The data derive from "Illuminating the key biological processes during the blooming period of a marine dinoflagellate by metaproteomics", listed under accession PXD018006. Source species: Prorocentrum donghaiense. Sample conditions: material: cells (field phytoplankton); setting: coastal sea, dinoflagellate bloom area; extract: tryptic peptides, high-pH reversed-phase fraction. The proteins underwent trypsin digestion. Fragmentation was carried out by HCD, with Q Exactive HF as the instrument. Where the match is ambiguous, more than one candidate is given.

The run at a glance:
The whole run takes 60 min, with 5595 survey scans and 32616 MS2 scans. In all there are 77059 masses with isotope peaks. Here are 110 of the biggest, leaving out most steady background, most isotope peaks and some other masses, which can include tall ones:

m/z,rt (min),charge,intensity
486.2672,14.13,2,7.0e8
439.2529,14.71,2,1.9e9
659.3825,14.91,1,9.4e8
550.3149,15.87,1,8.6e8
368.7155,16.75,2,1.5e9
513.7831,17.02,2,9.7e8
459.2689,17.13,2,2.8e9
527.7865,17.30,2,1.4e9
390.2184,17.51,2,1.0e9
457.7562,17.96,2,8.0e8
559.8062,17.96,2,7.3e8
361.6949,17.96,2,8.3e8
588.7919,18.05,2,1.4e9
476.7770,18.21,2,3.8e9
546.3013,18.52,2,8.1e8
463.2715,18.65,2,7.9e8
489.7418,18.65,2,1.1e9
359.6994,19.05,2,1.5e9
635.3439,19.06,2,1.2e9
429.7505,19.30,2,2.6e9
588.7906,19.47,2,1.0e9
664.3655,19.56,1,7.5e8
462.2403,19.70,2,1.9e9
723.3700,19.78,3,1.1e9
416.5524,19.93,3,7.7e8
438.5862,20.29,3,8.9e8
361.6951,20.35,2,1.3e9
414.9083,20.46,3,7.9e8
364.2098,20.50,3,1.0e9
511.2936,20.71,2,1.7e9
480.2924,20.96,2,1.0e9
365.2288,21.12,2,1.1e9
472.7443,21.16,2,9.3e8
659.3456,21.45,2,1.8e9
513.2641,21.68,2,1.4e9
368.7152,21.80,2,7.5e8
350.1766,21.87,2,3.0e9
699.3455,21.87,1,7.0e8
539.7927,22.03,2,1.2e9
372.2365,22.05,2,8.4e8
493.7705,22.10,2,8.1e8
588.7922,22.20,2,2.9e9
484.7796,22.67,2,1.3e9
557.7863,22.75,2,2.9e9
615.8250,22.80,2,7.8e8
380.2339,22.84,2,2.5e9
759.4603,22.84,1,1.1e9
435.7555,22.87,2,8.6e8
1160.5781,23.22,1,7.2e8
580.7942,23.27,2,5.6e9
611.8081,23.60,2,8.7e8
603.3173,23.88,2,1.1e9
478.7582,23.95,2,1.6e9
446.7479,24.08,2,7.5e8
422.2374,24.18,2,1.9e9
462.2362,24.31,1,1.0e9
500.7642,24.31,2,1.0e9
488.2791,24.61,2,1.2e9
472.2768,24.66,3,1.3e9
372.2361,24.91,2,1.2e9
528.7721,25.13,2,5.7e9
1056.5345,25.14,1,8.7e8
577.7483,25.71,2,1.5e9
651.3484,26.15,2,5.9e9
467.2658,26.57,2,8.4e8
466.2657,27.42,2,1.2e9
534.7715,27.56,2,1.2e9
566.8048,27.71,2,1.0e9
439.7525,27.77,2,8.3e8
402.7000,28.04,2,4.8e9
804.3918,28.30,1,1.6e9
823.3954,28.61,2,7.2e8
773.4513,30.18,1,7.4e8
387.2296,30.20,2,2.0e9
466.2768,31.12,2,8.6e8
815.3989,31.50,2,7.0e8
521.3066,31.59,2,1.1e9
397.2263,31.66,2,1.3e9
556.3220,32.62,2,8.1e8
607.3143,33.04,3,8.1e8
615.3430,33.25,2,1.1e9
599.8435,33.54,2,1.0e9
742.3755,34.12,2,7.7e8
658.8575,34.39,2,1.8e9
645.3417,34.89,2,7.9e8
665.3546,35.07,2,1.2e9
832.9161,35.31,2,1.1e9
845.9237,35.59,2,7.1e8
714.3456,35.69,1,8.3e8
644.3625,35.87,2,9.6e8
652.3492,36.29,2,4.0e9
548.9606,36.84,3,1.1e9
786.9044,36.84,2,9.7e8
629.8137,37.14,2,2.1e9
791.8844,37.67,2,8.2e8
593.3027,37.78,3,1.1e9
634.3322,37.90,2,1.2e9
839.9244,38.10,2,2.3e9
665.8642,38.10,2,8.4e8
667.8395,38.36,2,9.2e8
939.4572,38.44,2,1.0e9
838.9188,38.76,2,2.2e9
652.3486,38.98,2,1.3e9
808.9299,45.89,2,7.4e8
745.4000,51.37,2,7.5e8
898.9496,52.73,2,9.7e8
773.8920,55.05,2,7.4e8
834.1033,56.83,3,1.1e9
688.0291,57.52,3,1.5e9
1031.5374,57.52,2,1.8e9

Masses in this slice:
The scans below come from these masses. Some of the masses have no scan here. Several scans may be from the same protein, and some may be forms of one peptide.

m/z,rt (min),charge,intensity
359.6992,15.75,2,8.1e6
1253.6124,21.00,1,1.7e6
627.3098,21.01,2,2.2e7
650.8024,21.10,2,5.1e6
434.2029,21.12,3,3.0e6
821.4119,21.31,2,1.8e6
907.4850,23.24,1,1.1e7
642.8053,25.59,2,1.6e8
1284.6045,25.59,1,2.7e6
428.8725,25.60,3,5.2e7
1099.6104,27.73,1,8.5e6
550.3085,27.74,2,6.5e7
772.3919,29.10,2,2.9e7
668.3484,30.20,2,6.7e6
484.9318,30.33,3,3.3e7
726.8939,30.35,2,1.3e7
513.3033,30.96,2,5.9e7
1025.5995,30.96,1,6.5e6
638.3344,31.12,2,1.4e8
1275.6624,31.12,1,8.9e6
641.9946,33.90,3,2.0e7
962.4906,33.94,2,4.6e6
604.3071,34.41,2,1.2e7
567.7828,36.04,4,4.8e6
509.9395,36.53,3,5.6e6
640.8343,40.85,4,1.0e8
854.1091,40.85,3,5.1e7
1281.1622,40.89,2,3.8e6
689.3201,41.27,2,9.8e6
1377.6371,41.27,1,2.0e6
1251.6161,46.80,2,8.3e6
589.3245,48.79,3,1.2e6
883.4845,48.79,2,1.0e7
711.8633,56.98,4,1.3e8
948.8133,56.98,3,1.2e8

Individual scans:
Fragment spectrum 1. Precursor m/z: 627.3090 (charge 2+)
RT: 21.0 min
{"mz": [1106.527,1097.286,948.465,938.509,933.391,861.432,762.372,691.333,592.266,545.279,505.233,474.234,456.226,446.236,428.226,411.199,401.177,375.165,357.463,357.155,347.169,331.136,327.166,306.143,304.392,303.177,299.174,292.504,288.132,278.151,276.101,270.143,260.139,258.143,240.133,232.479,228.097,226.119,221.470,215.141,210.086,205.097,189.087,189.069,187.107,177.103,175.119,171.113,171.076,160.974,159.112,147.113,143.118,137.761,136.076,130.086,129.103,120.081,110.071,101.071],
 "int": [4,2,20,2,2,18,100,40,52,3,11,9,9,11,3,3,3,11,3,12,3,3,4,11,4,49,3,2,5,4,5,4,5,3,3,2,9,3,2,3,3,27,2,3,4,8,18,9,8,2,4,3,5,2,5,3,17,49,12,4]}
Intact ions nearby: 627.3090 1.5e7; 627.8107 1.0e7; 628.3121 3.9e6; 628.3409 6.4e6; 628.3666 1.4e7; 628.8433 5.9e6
Candidates, best first:
- FGTSVAVSSDGAR | 0.99
Ions assigned: 762.37 -> y8, 592.27 -> y6, 120.08 -> immonium F, 303.18 -> y3, 691.33 -> y7, 205.10 -> b2, 948.47 -> y10, 175.12 -> y1, 861.43 -> y9, 375.17 -> b4-H2O, 505.23 -> y5, 306.14 -> b3, 474.23 -> b5-H2O, 171.11 -> int VA, 177.10 -> a2, 171.08 -> int TS-H2O, 288.13 -> b3-H2O, 143.12 -> int VA-CO, 1106.53 -> y12, 278.15 -> a3, 187.11 -> int SV, 159.11 -> int SV-CO, 401.18 -> y4-NH3, 545.28 -> b6-H2O, 240.13 -> int SVA-H2O, 258.14 -> int SVA, 189.09 -> int TS

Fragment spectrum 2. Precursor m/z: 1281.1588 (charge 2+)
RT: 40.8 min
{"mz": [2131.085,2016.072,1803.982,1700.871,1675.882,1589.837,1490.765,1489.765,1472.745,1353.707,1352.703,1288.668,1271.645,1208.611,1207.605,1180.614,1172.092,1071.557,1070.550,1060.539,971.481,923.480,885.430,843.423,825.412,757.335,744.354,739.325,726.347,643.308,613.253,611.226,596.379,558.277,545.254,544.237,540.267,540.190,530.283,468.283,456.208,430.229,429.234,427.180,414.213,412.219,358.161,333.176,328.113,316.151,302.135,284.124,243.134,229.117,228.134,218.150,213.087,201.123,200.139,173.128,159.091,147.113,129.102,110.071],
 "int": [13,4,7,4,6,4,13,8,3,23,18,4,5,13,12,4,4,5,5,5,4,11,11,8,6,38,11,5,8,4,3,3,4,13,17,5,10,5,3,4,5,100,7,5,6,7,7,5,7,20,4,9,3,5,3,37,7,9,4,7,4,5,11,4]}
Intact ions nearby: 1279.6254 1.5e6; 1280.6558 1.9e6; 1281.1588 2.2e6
Candidates, best first:
- SIDLEWVQVHPTGLVKPDDPDAK picked at isotope +2 | 0.98
Ions assigned: 430.23 -> y4, 757.34 -> y7, 218.15 -> y2, 1353.71 -> y13 M+1, 316.15 -> b3, 1352.70 -> y13, 545.25 -> y5, 558.28 -> b5, 1208.61 -> b10 M+1, 2131.09 -> y19, 1490.77 -> y14 M+1, 1207.61 -> b10, 885.43 -> y8, 129.10 -> y1-H2O, 744.35 -> b6, 540.27 -> b5-H2O, 284.12 -> int PDA, 201.12 -> b2, 843.42 -> b7, 726.35 -> b6-H2O, 1489.77 -> y14, 358.16 -> int DLE, 412.22 -> y4-H2O, 429.23 -> b4, 173.13 -> a2, 328.11 -> int PDD, 213.09 -> int PD, 414.21 -> int WVQ, 825.41 -> b7-H2O, 229.12 -> int ID, 1071.56 -> b9 M+1, 544.24 -> int DLEW, 333.18 -> y3, 739.33 -> y7-H2O, 540.19 -> int PDDPD, 1271.65 -> precursor-NH3 2+, 147.11 -> y1, 1070.55 -> b9, 456.21 -> int KPDD, 159.09 -> immonium W, 200.14 -> y2-H2O, 971.48 -> b8, 468.28 -> int PTGLV, 596.38 -> int PTGLVK, 110.07 -> immonium H, 530.28 -> a5, 243.13 -> int LE, 1472.75 -> y14-NH3, 611.23 -> int PDDPDA, 228.13 -> int VQ

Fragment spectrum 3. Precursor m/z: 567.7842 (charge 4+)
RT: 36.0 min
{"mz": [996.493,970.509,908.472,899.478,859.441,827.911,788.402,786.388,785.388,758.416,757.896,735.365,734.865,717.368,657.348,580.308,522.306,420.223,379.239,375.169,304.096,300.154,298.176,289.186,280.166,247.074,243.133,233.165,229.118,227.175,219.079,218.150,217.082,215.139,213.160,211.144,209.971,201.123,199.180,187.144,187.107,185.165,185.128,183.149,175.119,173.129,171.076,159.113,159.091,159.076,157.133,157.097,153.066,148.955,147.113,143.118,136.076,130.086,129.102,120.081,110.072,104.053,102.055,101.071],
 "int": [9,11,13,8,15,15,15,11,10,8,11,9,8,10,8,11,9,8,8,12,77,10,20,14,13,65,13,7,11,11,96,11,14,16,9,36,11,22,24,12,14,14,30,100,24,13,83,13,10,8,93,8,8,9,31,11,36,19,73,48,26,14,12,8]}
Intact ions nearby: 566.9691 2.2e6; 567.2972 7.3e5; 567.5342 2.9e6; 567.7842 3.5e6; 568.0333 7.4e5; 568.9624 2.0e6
Candidates, best first:
- DMGVPLSVLEQ[+0.9840]THAAHYQAAK picked at isotope +1 | 0.90
Ions assigned: 219.08 -> a2, 304.10 -> b3, 129.10 -> y1-H2O, 247.07 -> b2, 136.08 -> immonium Y, 147.11 -> y1, 110.07 -> immonium H, 201.12 -> y2-NH3, 298.18 -> int PLS, 130.09 -> y1-NH3, 859.44 -> y8, 788.40 -> y7, 827.91 -> y15 2+, 289.19 -> y3, 104.05 -> immonium M, 280.17 -> int PLS-H2O, 102.06 -> immonium E, 218.15 -> y2, 580.31 -> y5, 717.37 -> y6, 735.37 -> y13 2+ M+1, 996.49 -> y9, 734.87 -> y13 2+, 101.07 -> immonium Q

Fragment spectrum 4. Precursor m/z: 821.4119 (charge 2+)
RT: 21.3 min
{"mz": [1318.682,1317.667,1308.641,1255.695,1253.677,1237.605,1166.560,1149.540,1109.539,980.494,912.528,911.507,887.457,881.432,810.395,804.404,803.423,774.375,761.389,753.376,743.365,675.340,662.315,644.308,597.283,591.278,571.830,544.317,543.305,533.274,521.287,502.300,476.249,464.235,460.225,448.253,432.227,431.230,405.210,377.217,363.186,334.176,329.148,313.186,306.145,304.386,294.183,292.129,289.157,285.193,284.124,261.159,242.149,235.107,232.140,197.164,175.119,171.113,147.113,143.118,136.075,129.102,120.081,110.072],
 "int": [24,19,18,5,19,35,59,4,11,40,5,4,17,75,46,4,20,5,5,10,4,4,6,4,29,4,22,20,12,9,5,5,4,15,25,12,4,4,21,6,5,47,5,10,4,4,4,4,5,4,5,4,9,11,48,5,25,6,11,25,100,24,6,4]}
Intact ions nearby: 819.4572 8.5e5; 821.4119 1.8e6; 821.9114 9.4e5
Candidates, best first:
- GLYAAGEVAGGVHGNNR | 0.99
Ions assigned: 136.08 -> immonium Y, 881.43 -> y9, 1166.56 -> y12, 334.18 -> b3, 810.40 -> y8, 980.49 -> y10, 1237.61 -> y13, 597.28 -> y5, 175.12 -> y1, 143.12 -> a2, 460.23 -> y4, 405.21 -> b4, 1308.64 -> y14, 448.25 -> a5, 235.11 -> int YA, 1109.54 -> y11, 753.38 -> y7, 533.27 -> b6, 377.22 -> a4, 171.11 -> b2, 662.32 -> b7, 289.16 -> y2, 761.39 -> b8, 329.15 -> int AAGE, 476.25 -> b5, 644.31 -> b7-H2O, 110.07 -> immonium H, 743.37 -> b8-H2O, 306.15 -> int YAA, 1149.54 -> y12-NH3

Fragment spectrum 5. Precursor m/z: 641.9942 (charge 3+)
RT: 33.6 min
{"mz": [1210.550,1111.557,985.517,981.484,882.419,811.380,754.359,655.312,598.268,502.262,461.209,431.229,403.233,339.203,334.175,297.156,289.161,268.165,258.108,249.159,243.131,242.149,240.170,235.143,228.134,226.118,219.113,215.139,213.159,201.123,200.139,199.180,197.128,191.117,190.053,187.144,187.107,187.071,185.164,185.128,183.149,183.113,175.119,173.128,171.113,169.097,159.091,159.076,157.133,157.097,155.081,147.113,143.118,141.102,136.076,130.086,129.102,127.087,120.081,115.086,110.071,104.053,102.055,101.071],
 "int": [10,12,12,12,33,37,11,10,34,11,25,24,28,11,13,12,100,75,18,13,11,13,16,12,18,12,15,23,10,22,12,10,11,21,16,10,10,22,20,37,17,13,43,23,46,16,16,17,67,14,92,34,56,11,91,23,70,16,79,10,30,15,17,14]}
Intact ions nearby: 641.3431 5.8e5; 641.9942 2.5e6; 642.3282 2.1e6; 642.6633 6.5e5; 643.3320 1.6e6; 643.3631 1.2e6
Candidates, best first:
- AIPGLYAAGEVAGGVHGN[+0.9840]NR | 0.90
- AIPGLYAAGEVAGGVHGNN[+0.9840]R | 0.10
Too few site-determining ions to place the modification firmly.
Ions assigned, assuming the first: 289.16 -> y2, 136.08 -> immonium Y, 268.17 -> int IPG, 157.13 -> a2, 175.12 -> y1, 811.38 -> y8, 185.13 -> b2, 598.27 -> y5, 882.42 -> y9, 110.07 -> immonium H, 461.21 -> y4, 431.23 -> int PGLY, 228.13 -> int VAG, 258.11 -> int AGE, 102.06 -> immonium E, 334.18 -> int GLY, 981.48 -> y10, 754.36 -> y7, 502.26 -> int PGLYA, 339.20 -> b4, 655.31 -> y14 2+

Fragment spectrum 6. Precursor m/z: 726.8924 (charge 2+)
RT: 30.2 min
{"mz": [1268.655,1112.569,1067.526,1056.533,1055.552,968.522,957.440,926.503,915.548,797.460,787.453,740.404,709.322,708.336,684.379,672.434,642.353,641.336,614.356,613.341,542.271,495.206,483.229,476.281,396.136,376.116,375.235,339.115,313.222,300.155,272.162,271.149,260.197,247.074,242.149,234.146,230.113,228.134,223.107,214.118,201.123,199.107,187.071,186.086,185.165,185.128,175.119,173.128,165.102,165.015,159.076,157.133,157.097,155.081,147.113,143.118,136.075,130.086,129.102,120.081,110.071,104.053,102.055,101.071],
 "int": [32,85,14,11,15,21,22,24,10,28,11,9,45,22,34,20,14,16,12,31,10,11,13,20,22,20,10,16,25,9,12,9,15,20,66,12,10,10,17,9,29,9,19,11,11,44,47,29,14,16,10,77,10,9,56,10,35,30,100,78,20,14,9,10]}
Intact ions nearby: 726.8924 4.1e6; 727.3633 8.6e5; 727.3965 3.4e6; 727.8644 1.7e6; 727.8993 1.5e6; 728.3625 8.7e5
Candidates, best first:
- AIGVGEELAHTSLR | 0.99
Ions assigned: 1112.57 -> y10, 157.13 -> a2, 242.15 -> b3, 175.12 -> y1, 185.13 -> b2, 684.38 -> y6, 1268.66 -> y12, 613.34 -> y5, 797.46 -> y7, 926.50 -> y8, 476.28 -> y4, 110.07 -> immonium H, 1055.55 -> y9, 375.24 -> y3, 102.06 -> immonium E, 214.12 -> int GVG

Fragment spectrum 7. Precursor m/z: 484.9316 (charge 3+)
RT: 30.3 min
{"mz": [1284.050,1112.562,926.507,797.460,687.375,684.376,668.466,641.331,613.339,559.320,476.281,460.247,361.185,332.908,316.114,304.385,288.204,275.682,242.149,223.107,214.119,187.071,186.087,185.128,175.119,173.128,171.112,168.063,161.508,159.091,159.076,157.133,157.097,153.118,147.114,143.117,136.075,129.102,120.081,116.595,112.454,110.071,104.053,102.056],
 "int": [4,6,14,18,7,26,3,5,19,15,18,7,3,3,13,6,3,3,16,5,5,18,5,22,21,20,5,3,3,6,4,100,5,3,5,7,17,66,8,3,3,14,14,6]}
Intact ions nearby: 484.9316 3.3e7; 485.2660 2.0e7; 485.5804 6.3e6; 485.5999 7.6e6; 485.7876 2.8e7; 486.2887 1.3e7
Same neutral mass as scan 6, in a different charge state and at about the same time. The peaks in common include scan 6's b3, y1, y4, y5, y6, y7, y8 and y10.
Candidates, best first:
- AIGVGEELAHTSLR | 0.99
Ions assigned: 157.13 -> a2, 129.10 -> int GV-CO, 684.38 -> y6, 185.13 -> b2, 175.12 -> y1, 613.34 -> y5, 476.28 -> y4, 187.07 -> int GE, 797.46 -> y7, 242.15 -> b3, 926.51 -> y8, 110.07 -> immonium H, 316.11 -> int GEE, 143.12 -> int IG-CO, 1112.56 -> y10, 102.06 -> immonium E, 157.10 -> int GV, 214.12 -> int GVG, 171.11 -> int IG, 159.08 -> int GE-CO, 288.20 -> y2

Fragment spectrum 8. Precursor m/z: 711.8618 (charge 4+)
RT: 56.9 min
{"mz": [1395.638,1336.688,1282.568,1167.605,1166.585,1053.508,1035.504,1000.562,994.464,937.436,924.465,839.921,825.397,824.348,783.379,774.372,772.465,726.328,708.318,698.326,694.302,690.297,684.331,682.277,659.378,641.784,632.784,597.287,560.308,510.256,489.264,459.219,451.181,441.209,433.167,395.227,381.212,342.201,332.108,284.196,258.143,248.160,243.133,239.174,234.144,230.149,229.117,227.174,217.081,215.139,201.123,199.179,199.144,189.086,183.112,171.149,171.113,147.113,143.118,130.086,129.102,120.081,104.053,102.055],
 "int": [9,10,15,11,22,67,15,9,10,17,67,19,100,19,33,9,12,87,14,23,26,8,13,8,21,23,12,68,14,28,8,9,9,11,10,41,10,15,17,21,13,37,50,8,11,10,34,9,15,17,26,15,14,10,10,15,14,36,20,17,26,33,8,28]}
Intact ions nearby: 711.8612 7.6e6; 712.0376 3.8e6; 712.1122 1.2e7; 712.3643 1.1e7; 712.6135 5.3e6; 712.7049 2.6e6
Candidates, best first:
- DDKAHDAALGSGSGIIGLLEVVESDFTK | 0.99
Ions assigned: 825.40 -> y7, 726.33 -> y6, 597.29 -> y5, 1053.51 -> y9, 924.47 -> y8, 243.13 -> int LE, 395.23 -> y3, 248.16 -> y2, 147.11 -> y1, 229.12 -> int EV, 783.38 -> b17 2+, 120.08 -> immonium F, 510.26 -> y4, 102.06 -> immonium E, 201.12 -> int EV-CO, 129.10 -> y1-H2O, 698.33 -> b15 2+, 641.78 -> b14 2+, 1166.59 -> y10, 284.20 -> int GII, 143.12 -> int LG-CO, 839.92 -> b18 2+, 824.35 -> b8, 215.14 -> int LE-CO, 130.09 -> y1-NH3, 937.44 -> b9, 332.11 -> int ESD, 1282.57 -> b14, 1035.50 -> y9-H2O, 199.18 -> int II-CO, 342.20 -> int LEV, 171.15 -> int VV-CO, 217.08 -> int ES, 708.32 -> y6-H2O, 171.11 -> int LG, 199.14 -> int VV, 258.14 -> int LGS, 632.78 -> b14-H2O 2+, 994.46 -> b10, 189.09 -> int ES-CO, 230.15 -> y2-H2O, 1336.69 -> y12, 1395.64 -> b15, 451.18 -> int SDFT, 774.37 -> b17-H2O 2+, 227.17 -> int II, 682.28 -> b6

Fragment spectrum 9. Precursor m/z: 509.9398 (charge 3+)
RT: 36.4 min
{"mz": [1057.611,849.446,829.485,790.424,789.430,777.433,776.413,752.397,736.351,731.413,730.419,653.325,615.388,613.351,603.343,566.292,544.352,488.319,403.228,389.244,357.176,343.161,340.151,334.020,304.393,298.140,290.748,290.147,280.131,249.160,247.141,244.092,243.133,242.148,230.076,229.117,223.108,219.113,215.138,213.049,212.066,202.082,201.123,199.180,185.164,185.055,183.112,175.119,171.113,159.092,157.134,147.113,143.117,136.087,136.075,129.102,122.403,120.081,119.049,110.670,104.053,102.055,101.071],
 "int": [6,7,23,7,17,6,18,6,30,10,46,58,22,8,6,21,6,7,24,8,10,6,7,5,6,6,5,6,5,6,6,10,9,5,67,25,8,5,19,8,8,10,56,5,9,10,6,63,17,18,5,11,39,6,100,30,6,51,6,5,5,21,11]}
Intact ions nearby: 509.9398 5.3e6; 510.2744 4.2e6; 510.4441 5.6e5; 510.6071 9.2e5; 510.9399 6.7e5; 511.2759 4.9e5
Candidates, best first:
- KLEELYVSYLDR | 0.99
Ions assigned: 136.08 -> immonium Y, 175.12 -> y1, 653.33 -> y5, 403.23 -> y3, 566.29 -> y4, 102.06 -> immonium E, 776.41 -> b6, 613.35 -> b5, 752.40 -> y6, 290.15 -> y2

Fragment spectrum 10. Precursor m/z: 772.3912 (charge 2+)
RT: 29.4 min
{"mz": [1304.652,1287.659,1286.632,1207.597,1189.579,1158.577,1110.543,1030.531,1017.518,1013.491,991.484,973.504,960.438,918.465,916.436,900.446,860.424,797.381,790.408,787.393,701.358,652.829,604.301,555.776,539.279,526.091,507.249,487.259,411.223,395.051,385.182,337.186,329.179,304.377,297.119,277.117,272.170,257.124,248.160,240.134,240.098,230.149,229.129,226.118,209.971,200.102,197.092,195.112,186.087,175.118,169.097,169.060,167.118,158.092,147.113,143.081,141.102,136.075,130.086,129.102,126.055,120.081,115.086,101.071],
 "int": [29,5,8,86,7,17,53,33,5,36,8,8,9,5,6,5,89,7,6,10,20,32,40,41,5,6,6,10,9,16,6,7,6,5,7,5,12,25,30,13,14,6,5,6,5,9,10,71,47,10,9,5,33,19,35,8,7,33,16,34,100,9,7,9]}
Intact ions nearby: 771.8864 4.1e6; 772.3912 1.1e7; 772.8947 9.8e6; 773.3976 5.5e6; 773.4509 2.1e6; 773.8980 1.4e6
Candidates, best first:
- AAPPPPPETFGAYTK | 0.99
Ions assigned: 1207.60 -> y11, 195.11 -> int PP, 1110.54 -> y10, 555.78 -> y10 2+, 604.30 -> y11 2+, 1013.49 -> y9, 147.11 -> y1, 129.10 -> y1-H2O, 136.08 -> immonium Y, 167.12 -> int PP-CO, 652.83 -> y12 2+, 248.16 -> y2, 1304.65 -> y12, 701.36 -> y13 2+, 130.09 -> y1-NH3, 240.13 -> b3, 787.39 -> y7, 169.10 -> int AP, 120.08 -> immonium F, 411.22 -> y3, 143.08 -> b2, 1286.63 -> y12-H2O, 337.19 -> b4, 141.10 -> int AP-CO, 115.09 -> a2, 1189.58 -> y11-H2O, 230.15 -> y2-H2O, 507.25 -> y9 2+, 916.44 -> y8, 539.28 -> y5

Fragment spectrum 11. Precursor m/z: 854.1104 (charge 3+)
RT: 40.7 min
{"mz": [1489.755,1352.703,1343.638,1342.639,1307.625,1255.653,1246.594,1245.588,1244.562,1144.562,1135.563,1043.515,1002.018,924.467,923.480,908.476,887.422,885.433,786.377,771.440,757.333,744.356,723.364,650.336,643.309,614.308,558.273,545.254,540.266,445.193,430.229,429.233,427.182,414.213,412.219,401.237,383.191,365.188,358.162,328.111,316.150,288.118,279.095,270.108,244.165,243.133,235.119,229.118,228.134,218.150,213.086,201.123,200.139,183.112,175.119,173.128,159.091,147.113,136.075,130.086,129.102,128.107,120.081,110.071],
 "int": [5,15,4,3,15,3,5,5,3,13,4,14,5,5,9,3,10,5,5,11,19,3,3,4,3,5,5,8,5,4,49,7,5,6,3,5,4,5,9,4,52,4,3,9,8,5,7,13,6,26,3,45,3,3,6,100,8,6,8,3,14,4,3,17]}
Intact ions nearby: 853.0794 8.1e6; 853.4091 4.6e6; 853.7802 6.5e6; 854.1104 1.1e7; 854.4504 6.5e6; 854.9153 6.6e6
Candidates, best first:
- SIDLEWVQVHPTGLVKPDDPDAK picked at isotope +1 | 0.98
Ions assigned: 173.13 -> a2, 316.15 -> b3, 430.23 -> y4, 201.12 -> b2, 218.15 -> y2, 757.33 -> y7, 110.07 -> immonium H, 1352.70 -> y13, 129.10 -> y1-H2O, 229.12 -> int ID, 358.16 -> int DLE, 545.25 -> y5, 159.09 -> immonium W, 429.23 -> b4, 235.12 -> int HP, 414.21 -> int WVQ, 147.11 -> y1, 228.13 -> int VQ, 1489.76 -> y14, 558.27 -> b5, 540.27 -> b5-H2O, 885.43 -> y8, 401.24 -> a4, 243.13 -> int LE, 328.11 -> int PDD, 200.14 -> y2-H2O, 213.09 -> int PD, 1255.65 -> y12, 412.22 -> y4-H2O, 908.48 -> y17 2+, 130.09 -> y1-NH3, 723.36 -> b13-NH3 2+, 183.11 -> b2-H2O, 744.36 -> b6

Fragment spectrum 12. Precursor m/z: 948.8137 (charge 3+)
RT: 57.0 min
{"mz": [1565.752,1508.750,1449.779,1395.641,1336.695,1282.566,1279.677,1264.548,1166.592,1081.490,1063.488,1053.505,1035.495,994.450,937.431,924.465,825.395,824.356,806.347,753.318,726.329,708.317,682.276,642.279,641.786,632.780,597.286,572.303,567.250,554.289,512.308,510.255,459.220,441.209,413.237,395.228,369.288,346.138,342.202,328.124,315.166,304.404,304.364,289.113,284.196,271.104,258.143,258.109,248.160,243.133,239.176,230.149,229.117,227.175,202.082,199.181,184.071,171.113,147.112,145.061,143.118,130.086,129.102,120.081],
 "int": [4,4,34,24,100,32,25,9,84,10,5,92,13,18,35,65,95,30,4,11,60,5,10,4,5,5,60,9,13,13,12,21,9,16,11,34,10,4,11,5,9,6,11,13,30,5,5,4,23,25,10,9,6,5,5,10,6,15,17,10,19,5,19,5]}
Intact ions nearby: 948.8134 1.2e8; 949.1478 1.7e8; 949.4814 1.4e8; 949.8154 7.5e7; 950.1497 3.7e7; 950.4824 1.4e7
The same neutral mass as scan 8, in a different charge state and at about the same time. Shared peaks include scan 8's y4, y5, y6, y7, y8, y9, y10 and y12.
Candidates, best first:
- DDKAHDAALGSGSGIIGLLEVVESDFTK | 0.99
Ions assigned: 1336.70 -> y12, 825.40 -> y7, 1053.51 -> y9, 1166.59 -> y10, 924.47 -> y8, 726.33 -> y6, 597.29 -> y5, 937.43 -> b9, 1449.78 -> y13, 395.23 -> y3, 1282.57 -> b14, 824.36 -> b8, 284.20 -> int GII, 243.13 -> int LE, 1279.68 -> y11, 1395.64 -> b15, 248.16 -> y2, 510.26 -> y4, 143.12 -> int LG-CO, 129.10 -> y1-H2O, 994.45 -> b10, 147.11 -> y1, 171.11 -> int LG, 289.11 -> int GSGS, 1035.50 -> y9-H2O, 567.25 -> b5, 413.24 -> int GLLE, 753.32 -> b7, 342.20 -> int LEV, 145.06 -> int GS, 682.28 -> b6, 199.18 -> int II-CO, 1081.49 -> b11, 315.17 -> int DKA, 1264.55 -> b14-H2O, 230.15 -> y2-H2O, 184.07 -> int GSG-H2O, 229.12 -> int EV, 120.08 -> immonium F, 130.09 -> y1-NH3, 708.32 -> y6-H2O, 258.14 -> int LGS, 632.78 -> b14-H2O 2+, 641.79 -> b14 2+, 227.18 -> int II, 202.08 -> int GSG, 1565.75 -> b17, 806.35 -> b8-H2O, 258.11 -> int DAA

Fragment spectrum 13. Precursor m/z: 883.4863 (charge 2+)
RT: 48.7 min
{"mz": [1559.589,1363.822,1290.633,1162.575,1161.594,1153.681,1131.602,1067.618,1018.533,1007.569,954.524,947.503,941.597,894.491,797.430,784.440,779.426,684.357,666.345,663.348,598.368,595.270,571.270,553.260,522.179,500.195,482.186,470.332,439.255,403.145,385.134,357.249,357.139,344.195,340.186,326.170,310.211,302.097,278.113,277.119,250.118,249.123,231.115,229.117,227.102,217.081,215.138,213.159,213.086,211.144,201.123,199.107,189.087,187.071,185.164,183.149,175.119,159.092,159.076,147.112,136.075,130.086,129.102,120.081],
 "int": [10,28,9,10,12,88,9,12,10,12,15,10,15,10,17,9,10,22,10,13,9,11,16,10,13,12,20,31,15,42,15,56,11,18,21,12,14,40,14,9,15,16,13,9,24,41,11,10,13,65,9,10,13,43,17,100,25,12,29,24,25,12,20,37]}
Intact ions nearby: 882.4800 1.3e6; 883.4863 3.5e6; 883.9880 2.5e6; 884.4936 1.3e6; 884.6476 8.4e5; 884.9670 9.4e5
Candidates, best first:
- DADTPLPDGSTLILPLK | 0.99
Ions assigned: 1153.68 -> y11, 357.25 -> y3, 187.07 -> b2, 403.15 -> b4, 302.10 -> b3, 470.33 -> y4, 159.08 -> a2, 1363.82 -> y13, 147.11 -> y1, 482.19 -> b5-H2O, 129.10 -> y1-H2O, 571.27 -> int PDGSTL, 385.13 -> b4-H2O, 941.60 -> y9, 326.17 -> int LPD, 130.09 -> y1-NH3, 500.20 -> b5, 595.27 -> b6-H2O, 357.14 -> int PDGS

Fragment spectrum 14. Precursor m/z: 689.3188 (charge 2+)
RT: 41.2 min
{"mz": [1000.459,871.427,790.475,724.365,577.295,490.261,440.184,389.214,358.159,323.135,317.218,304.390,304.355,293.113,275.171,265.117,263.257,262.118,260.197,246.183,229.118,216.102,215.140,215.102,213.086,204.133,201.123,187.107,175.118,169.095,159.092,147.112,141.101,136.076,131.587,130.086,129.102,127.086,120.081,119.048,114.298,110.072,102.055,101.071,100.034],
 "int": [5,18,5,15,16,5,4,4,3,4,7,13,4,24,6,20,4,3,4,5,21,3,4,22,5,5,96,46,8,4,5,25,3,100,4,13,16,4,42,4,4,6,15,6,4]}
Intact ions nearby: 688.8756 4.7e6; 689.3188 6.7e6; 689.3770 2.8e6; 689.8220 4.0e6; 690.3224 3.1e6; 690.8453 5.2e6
Candidates, best first:
- DVYEFFSTNAGK | 0.99
Ions assigned: 136.08 -> immonium Y, 187.11 -> a2, 120.08 -> immonium F, 147.11 -> y1, 293.11 -> int YE, 215.10 -> b2, 265.12 -> int YE-CO, 871.43 -> y8, 577.30 -> y6, 129.10 -> y1-H2O, 724.37 -> y7, 102.06 -> immonium E, 130.09 -> y1-NH3, 275.17 -> y3, 490.26 -> y5, 204.13 -> y2, 389.21 -> y4

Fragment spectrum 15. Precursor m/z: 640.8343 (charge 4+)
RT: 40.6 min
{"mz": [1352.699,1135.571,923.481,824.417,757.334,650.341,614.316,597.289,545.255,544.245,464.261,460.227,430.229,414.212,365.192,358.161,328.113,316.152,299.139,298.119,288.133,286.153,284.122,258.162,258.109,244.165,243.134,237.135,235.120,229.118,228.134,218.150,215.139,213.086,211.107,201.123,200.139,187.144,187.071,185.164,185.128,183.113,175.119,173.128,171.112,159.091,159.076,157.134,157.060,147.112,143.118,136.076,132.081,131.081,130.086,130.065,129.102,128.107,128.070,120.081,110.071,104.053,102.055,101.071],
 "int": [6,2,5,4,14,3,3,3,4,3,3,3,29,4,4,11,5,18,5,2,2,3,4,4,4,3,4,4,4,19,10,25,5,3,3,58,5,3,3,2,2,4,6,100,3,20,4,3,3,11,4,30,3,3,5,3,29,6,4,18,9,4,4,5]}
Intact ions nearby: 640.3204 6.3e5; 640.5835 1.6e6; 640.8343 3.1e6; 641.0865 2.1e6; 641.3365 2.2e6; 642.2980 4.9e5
Candidates, best first:
- SIDLEWVQVHPTGLVKPDDPDAK picked at isotope +1 | 0.90
Ions assigned: 173.13 -> a2, 201.12 -> b2, 129.10 -> y1-H2O, 430.23 -> y4, 218.15 -> y2, 159.09 -> immonium W, 229.12 -> int ID, 316.15 -> b3, 757.33 -> y7, 147.11 -> y1, 358.16 -> int DLE, 228.13 -> int VQ, 110.07 -> immonium H, 1352.70 -> y13, 200.14 -> y2-H2O, 215.14 -> int LE-CO, 101.07 -> immonium Q, 130.09 -> y1-NH3, 328.11 -> int PDD, 258.16 -> int WV-CO, 102.06 -> immonium E, 243.13 -> int LE, 235.12 -> int HP, 183.11 -> b2-H2O, 414.21 -> int WVQ, 143.12 -> int GL-CO, 237.14 -> int VH, 365.19 -> int QVH, 284.12 -> int PDA, 545.26 -> y5, 159.08 -> int TG, 213.09 -> int PD, 187.07 -> int DA, 171.11 -> int GL, 286.15 -> int WV, 131.08 -> int TG-CO, 464.26 -> int VQVH

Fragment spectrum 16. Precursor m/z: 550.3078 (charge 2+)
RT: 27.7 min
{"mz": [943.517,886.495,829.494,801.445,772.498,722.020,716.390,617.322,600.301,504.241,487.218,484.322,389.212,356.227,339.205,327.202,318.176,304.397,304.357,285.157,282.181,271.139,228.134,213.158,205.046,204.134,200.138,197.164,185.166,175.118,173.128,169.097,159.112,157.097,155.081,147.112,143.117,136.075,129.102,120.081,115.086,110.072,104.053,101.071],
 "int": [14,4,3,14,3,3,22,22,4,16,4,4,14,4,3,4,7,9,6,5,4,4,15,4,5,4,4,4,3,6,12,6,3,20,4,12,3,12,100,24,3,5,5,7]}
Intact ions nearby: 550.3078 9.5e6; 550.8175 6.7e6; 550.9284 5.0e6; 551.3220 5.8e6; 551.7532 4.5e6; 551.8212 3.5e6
Candidates, best first:
- GVGGLVLDANGK | 0.99
Ions assigned: 129.10 -> a2, 617.32 -> y6, 716.39 -> y7, 157.10 -> b2, 504.24 -> y5, 228.13 -> int GGL, 389.21 -> y4, 943.52 -> y10, 147.11 -> y1, 318.18 -> y3, 886.50 -> y9, 327.20 -> int VGGL, 271.14 -> b4, 213.16 -> int LV, 487.22 -> y5-NH3, 204.13 -> y2, 600.30 -> y6-NH3, 185.17 -> int LV-CO

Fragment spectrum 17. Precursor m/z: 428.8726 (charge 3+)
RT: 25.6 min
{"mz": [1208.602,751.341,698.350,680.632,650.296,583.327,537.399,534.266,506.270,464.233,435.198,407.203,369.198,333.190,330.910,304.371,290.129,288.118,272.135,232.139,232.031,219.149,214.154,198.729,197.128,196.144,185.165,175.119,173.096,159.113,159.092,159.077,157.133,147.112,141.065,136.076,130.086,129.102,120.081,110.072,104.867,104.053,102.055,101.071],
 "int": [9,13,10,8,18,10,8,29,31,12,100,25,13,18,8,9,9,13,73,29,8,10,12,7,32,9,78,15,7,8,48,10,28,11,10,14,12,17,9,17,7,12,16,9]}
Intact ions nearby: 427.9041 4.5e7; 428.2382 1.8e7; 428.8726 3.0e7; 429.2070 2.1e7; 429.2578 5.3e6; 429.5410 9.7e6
Candidates, best first:
- RDYVTGEMWK | 0.99
Ions assigned: 435.20 -> b3, 272.14 -> b2, 159.09 -> immonium W, 506.27 -> a4, 534.27 -> b4, 407.20 -> a3, 650.30 -> y5, 333.19 -> y2, 129.10 -> y1-H2O, 102.06 -> immonium E, 136.08 -> immonium Y, 751.34 -> y6, 288.12 -> int TGE, 464.23 -> y3, 130.09 -> y1-NH3, 104.05 -> immonium M, 147.11 -> y1, 159.08 -> int TG, 141.07 -> int TG-H2O

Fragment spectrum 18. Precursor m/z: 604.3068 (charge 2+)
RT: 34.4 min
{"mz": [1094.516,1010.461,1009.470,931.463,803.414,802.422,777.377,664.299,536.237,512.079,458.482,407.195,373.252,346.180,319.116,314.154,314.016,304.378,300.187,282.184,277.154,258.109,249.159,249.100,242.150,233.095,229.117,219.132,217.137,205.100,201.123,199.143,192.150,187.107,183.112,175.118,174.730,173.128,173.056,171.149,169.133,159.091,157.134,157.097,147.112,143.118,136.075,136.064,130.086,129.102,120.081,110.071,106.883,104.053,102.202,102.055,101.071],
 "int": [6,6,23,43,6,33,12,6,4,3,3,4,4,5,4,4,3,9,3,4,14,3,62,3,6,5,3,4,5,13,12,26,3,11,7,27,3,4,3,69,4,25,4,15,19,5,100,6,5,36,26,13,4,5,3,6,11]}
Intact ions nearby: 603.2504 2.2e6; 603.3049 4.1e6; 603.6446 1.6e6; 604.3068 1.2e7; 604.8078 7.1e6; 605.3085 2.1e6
Candidates, best first:
- VVTMLQEMEK | 0.99
Ions assigned: 171.15 -> a2, 129.10 -> y1-H2O, 199.14 -> b2, 1009.47 -> y8, 147.11 -> y1, 777.38 -> y6, 101.07 -> immonium Q, 102.06 -> immonium E, 664.30 -> y5, 104.05 -> immonium M, 346.18 -> int TML, 130.09 -> y1-NH3, 536.24 -> y4, 282.18 -> b3-H2O, 407.20 -> y3, 300.19 -> b3

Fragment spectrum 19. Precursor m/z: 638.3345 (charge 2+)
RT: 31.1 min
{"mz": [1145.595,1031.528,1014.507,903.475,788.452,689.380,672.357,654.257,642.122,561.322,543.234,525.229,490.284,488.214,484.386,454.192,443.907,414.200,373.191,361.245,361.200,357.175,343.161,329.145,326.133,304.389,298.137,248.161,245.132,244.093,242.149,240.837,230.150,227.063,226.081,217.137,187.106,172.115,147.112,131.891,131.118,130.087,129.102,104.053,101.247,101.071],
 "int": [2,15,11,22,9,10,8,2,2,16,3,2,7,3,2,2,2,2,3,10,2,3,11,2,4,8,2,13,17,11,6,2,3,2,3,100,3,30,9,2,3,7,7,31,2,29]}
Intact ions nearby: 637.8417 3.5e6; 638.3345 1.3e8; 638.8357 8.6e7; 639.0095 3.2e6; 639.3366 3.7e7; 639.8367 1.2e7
Candidates, best first:
- MLQDVQAELTK | 0.99
Ions assigned: 217.14 -> a2, 104.05 -> immonium M, 101.07 -> immonium Q, 903.48 -> y8, 245.13 -> b2, 561.32 -> y5, 1031.53 -> y9, 248.16 -> y2, 343.16 -> int QDV, 244.09 -> int QD, 1014.51 -> y9-NH3, 689.38 -> y6, 361.25 -> y3, 788.45 -> y7, 147.11 -> y1, 672.36 -> y6-NH3, 130.09 -> y1-NH3, 490.28 -> y4, 129.10 -> y1-H2O, 242.15 -> int LQ, 357.18 -> int LQD, 373.19 -> b3, 230.15 -> y2-H2O, 488.21 -> b4, 329.15 -> int QAE, 414.20 -> int DVQA

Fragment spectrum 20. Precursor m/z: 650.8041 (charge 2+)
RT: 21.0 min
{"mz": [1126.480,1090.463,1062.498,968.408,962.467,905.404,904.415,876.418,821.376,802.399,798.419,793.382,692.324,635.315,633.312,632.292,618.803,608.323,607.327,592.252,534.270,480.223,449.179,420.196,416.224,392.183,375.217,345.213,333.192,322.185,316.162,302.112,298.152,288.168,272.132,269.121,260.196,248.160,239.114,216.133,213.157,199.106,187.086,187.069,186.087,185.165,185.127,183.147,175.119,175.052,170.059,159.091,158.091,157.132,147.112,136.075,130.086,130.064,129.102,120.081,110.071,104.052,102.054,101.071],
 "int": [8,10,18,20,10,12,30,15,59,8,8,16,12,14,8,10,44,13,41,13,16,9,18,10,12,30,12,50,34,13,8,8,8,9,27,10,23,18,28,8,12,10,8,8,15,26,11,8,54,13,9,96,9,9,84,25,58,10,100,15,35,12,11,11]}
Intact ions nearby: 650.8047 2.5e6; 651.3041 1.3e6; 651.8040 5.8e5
Compared with scan 17, the neutral mass is about 16.00 Da heavier. The peaks in common include that scan's b2, b4, y1 and y2. Shifted by that mass: scan 17's y3 to 480.22.
Candidates, best first:
- RDYVTGEM[+15.9949]WK | 0.99
Ions assigned: 129.10 -> y1-H2O, 159.09 -> immonium W, 147.11 -> y1, 821.38 -> b7, 130.09 -> y1-NH3, 618.80 -> precursor-CH4SO 2+, 333.19 -> y2, 904.42 -> b8-CH4SO, 272.13 -> b2, 136.08 -> immonium Y, 968.41 -> b8, 534.27 -> b4, 793.38 -> a7, 635.32 -> b5, 592.25 -> y4-NH3, 104.05 -> immonium M, 692.32 -> b6, 102.05 -> immonium E, 480.22 -> y3, 316.16 -> y2-NH3, 1126.48 -> y9-H2O

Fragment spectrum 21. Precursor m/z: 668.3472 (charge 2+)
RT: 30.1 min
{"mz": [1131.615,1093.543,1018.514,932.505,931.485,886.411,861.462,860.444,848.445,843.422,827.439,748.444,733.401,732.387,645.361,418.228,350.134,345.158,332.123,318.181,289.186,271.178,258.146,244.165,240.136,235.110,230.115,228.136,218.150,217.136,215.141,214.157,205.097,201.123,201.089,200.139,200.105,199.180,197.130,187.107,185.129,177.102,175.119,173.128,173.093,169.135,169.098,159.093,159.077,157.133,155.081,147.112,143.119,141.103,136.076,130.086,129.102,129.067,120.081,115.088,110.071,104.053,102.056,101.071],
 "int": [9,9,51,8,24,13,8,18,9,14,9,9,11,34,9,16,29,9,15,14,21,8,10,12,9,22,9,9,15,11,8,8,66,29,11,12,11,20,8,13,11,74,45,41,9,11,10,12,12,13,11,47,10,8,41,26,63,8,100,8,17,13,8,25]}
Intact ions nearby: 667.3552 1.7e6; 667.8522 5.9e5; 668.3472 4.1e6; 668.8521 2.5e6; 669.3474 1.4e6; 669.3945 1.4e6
Candidates, best first:
- GFLSAQSNLEAAK | 0.99
Ions assigned: 120.08 -> immonium F, 177.10 -> a2, 205.10 -> b2, 129.10 -> y1-H2O, 1018.51 -> y10, 147.11 -> y1, 732.39 -> y7, 201.12 -> y2-NH3, 130.09 -> y1-NH3, 101.07 -> immonium Q, 931.49 -> y9, 289.19 -> y3, 860.44 -> y8, 418.23 -> y4, 218.15 -> y2, 318.18 -> b3, 843.42 -> y8-NH3, 159.08 -> int SA, 200.14 -> y2-H2O, 201.09 -> int EA, 228.14 -> int NL, 173.09 -> int EA-CO, 645.36 -> y6, 102.06 -> immonium E, 271.18 -> y3-H2O

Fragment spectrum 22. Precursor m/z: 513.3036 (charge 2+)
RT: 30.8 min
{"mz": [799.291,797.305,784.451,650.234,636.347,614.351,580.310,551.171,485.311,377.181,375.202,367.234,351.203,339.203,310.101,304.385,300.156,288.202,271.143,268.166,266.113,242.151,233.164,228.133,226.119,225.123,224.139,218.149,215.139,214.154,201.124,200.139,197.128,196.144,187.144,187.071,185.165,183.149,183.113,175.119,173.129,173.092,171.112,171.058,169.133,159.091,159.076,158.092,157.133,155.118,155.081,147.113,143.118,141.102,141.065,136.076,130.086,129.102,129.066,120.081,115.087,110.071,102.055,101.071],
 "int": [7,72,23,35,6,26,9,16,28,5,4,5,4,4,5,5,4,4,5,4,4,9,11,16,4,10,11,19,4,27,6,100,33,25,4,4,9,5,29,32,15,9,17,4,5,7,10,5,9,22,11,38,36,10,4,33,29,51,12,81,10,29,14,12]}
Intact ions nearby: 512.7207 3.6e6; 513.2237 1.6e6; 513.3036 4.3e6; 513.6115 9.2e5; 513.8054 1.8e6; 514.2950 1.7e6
Candidates, best first:
- QLGLEGPLAK | 0.99
Ions assigned: 200.14 -> y2-H2O, 129.10 -> y1-H2O, 147.11 -> y1, 130.09 -> y1-NH3, 485.31 -> y5, 214.15 -> a2, 614.35 -> y6, 784.45 -> y8, 218.15 -> y2, 102.06 -> immonium E, 101.07 -> a1, 224.14 -> b2-H2O, 225.12 -> b2-NH3, 242.15 -> b2, 580.31 -> b6-H2O, 201.12 -> y2-NH3, 268.17 -> int GPL, 339.20 -> int GPLA, 300.16 -> int GLE

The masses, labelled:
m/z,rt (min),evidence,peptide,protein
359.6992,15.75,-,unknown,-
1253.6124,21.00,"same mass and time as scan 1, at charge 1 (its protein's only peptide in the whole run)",FGTSVAVSSDGAR,CCHC-type domain-containing protein (A0ABN9QZC4) (rests on one peptide)
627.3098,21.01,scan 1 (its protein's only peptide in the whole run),FGTSVAVSSDGAR,CCHC-type domain-containing protein (A0ABN9QZC4) (rests on one peptide)
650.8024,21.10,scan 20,RDYVTGEM[+15.9949]WK,Cytochrome b5 heme-binding domain-containing protein (A0ABN9PSL7)
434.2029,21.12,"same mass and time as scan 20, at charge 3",RDYVTGEM[+15.9949]WK,Cytochrome b5 heme-binding domain-containing protein (A0ABN9PSL7)
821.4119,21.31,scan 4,GLYAAGEVAGGVHGNNR,Cytochrome b5 heme-binding domain-containing protein (A0ABN9PSL7)
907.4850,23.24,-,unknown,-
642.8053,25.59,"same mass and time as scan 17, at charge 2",RDYVTGEMWK,Cytochrome b5 heme-binding domain-containing protein (A0ABN9PSL7)
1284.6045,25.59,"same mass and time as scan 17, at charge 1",RDYVTGEMWK,Cytochrome b5 heme-binding domain-containing protein (A0ABN9PSL7)
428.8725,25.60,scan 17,RDYVTGEMWK,Cytochrome b5 heme-binding domain-containing protein (A0ABN9PSL7)
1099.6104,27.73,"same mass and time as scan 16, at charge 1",GVGGLVLDANGK,Cytochrome b5 heme-binding domain-containing protein (A0ABN9PSL7)
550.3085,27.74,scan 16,GVGGLVLDANGK,Cytochrome b5 heme-binding domain-containing protein (A0ABN9PSL7)
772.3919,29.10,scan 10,AAPPPPPETFGAYTK,Uncharacterized protein (A0ABN9R392)
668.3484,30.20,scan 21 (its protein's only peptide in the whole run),GFLSAQSNLEAAK,BAR domain-containing protein (A0ABN9SIH8) (rests on one peptide)
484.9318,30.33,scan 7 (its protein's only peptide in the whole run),AIGVGEELAHTSLR,cysteine desulfurase (A0ABN9U0F9) (rests on one peptide)
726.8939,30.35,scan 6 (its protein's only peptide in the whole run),AIGVGEELAHTSLR,cysteine desulfurase (A0ABN9U0F9) (rests on one peptide)
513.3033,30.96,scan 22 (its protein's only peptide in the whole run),QLGLEGPLAK,Uncharacterized protein (A0ABN9PB20) (rests on one peptide)
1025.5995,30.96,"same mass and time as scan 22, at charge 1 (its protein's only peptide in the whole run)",QLGLEGPLAK,Uncharacterized protein (A0ABN9PB20) (rests on one peptide)
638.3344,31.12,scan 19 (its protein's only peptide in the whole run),MLQDVQAELTK,Uncharacterized protein (A0ABN9XTB9) (rests on one peptide)
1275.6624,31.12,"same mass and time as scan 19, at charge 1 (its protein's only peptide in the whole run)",MLQDVQAELTK,Uncharacterized protein (A0ABN9XTB9) (rests on one peptide)
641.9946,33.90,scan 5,AIPGLYAAGEVAGGVHGN[+0.9840]NR (site uncertain),Cytochrome b5 heme-binding domain-containing protein (A0ABN9PSL7)
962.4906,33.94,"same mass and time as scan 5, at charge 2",AIPGLYAAGEVAGGVHGN[+0.9840]NR (site uncertain),Cytochrome b5 heme-binding domain-containing protein (A0ABN9PSL7)
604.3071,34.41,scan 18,VVTMLQEMEK,Uncharacterized protein (A0ABN9R392)
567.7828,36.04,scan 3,DMGVPLSVLEQ[+0.9840]THAAHYQAAK picked at isotope +1,Cytochrome b5 heme-binding domain-containing protein (A0ABN9PSL7)
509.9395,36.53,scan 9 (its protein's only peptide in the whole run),KLEELYVSYLDR,Calcineurin-like phosphoesterase domain-containing protein (A0ABN9UFD0) (rests on one peptide)
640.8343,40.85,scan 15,SIDLEWVQVHPTGLVKPDDPDAK picked at isotope +1,Cytochrome b5 heme-binding domain-containing protein (A0ABN9PSL7)
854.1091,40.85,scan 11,SIDLEWVQVHPTGLVKPDDPDAK picked at isotope +1,Cytochrome b5 heme-binding domain-containing protein (A0ABN9PSL7)
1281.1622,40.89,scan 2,SIDLEWVQVHPTGLVKPDDPDAK picked at isotope +2,Cytochrome b5 heme-binding domain-containing protein (A0ABN9PSL7)
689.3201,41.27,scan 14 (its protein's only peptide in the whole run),DVYEFFSTNAGK,RRM domain-containing protein (A0ABN9SAB8) (rests on one peptide)
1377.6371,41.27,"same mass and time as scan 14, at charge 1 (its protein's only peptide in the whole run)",DVYEFFSTNAGK,RRM domain-containing protein (A0ABN9SAB8) (rests on one peptide)
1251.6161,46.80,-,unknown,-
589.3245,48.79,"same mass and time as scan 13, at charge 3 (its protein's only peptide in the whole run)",DADTPLPDGSTLILPLK,FHA domain-containing protein (A0ABN9T8Z4) (rests on one peptide)
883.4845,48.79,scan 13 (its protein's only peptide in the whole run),DADTPLPDGSTLILPLK,FHA domain-containing protein (A0ABN9T8Z4) (rests on one peptide)
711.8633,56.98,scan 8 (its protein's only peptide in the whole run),DDKAHDAALGSGSGIIGLLEVVESDFTK,Uncharacterized protein (A0ABN9UR51) (rests on one peptide)
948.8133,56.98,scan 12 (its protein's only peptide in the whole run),DDKAHDAALGSGSGIIGLLEVVESDFTK,Uncharacterized protein (A0ABN9UR51) (rests on one peptide)

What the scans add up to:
- Scans 2, 3, 4, 5, 11, 15, 16, 17 and 20: 6 peptides of Cytochrome b5 heme-binding domain-containing protein (PCOR1329_LOCUS5604, A0ABN9PSL7, Prorocentrum cordatum). These scans cover residues 240-262, 273-284, 293-302, 344-364 and 443-462 of its 1177 residues.
- Scans 10 and 18: 2 peptides of Uncharacterized protein (PCOR1329_LOCUS17239, A0ABN9R392, Prorocentrum cordatum). These scans cover residues 63-72 and 595-609 of its 792 residues.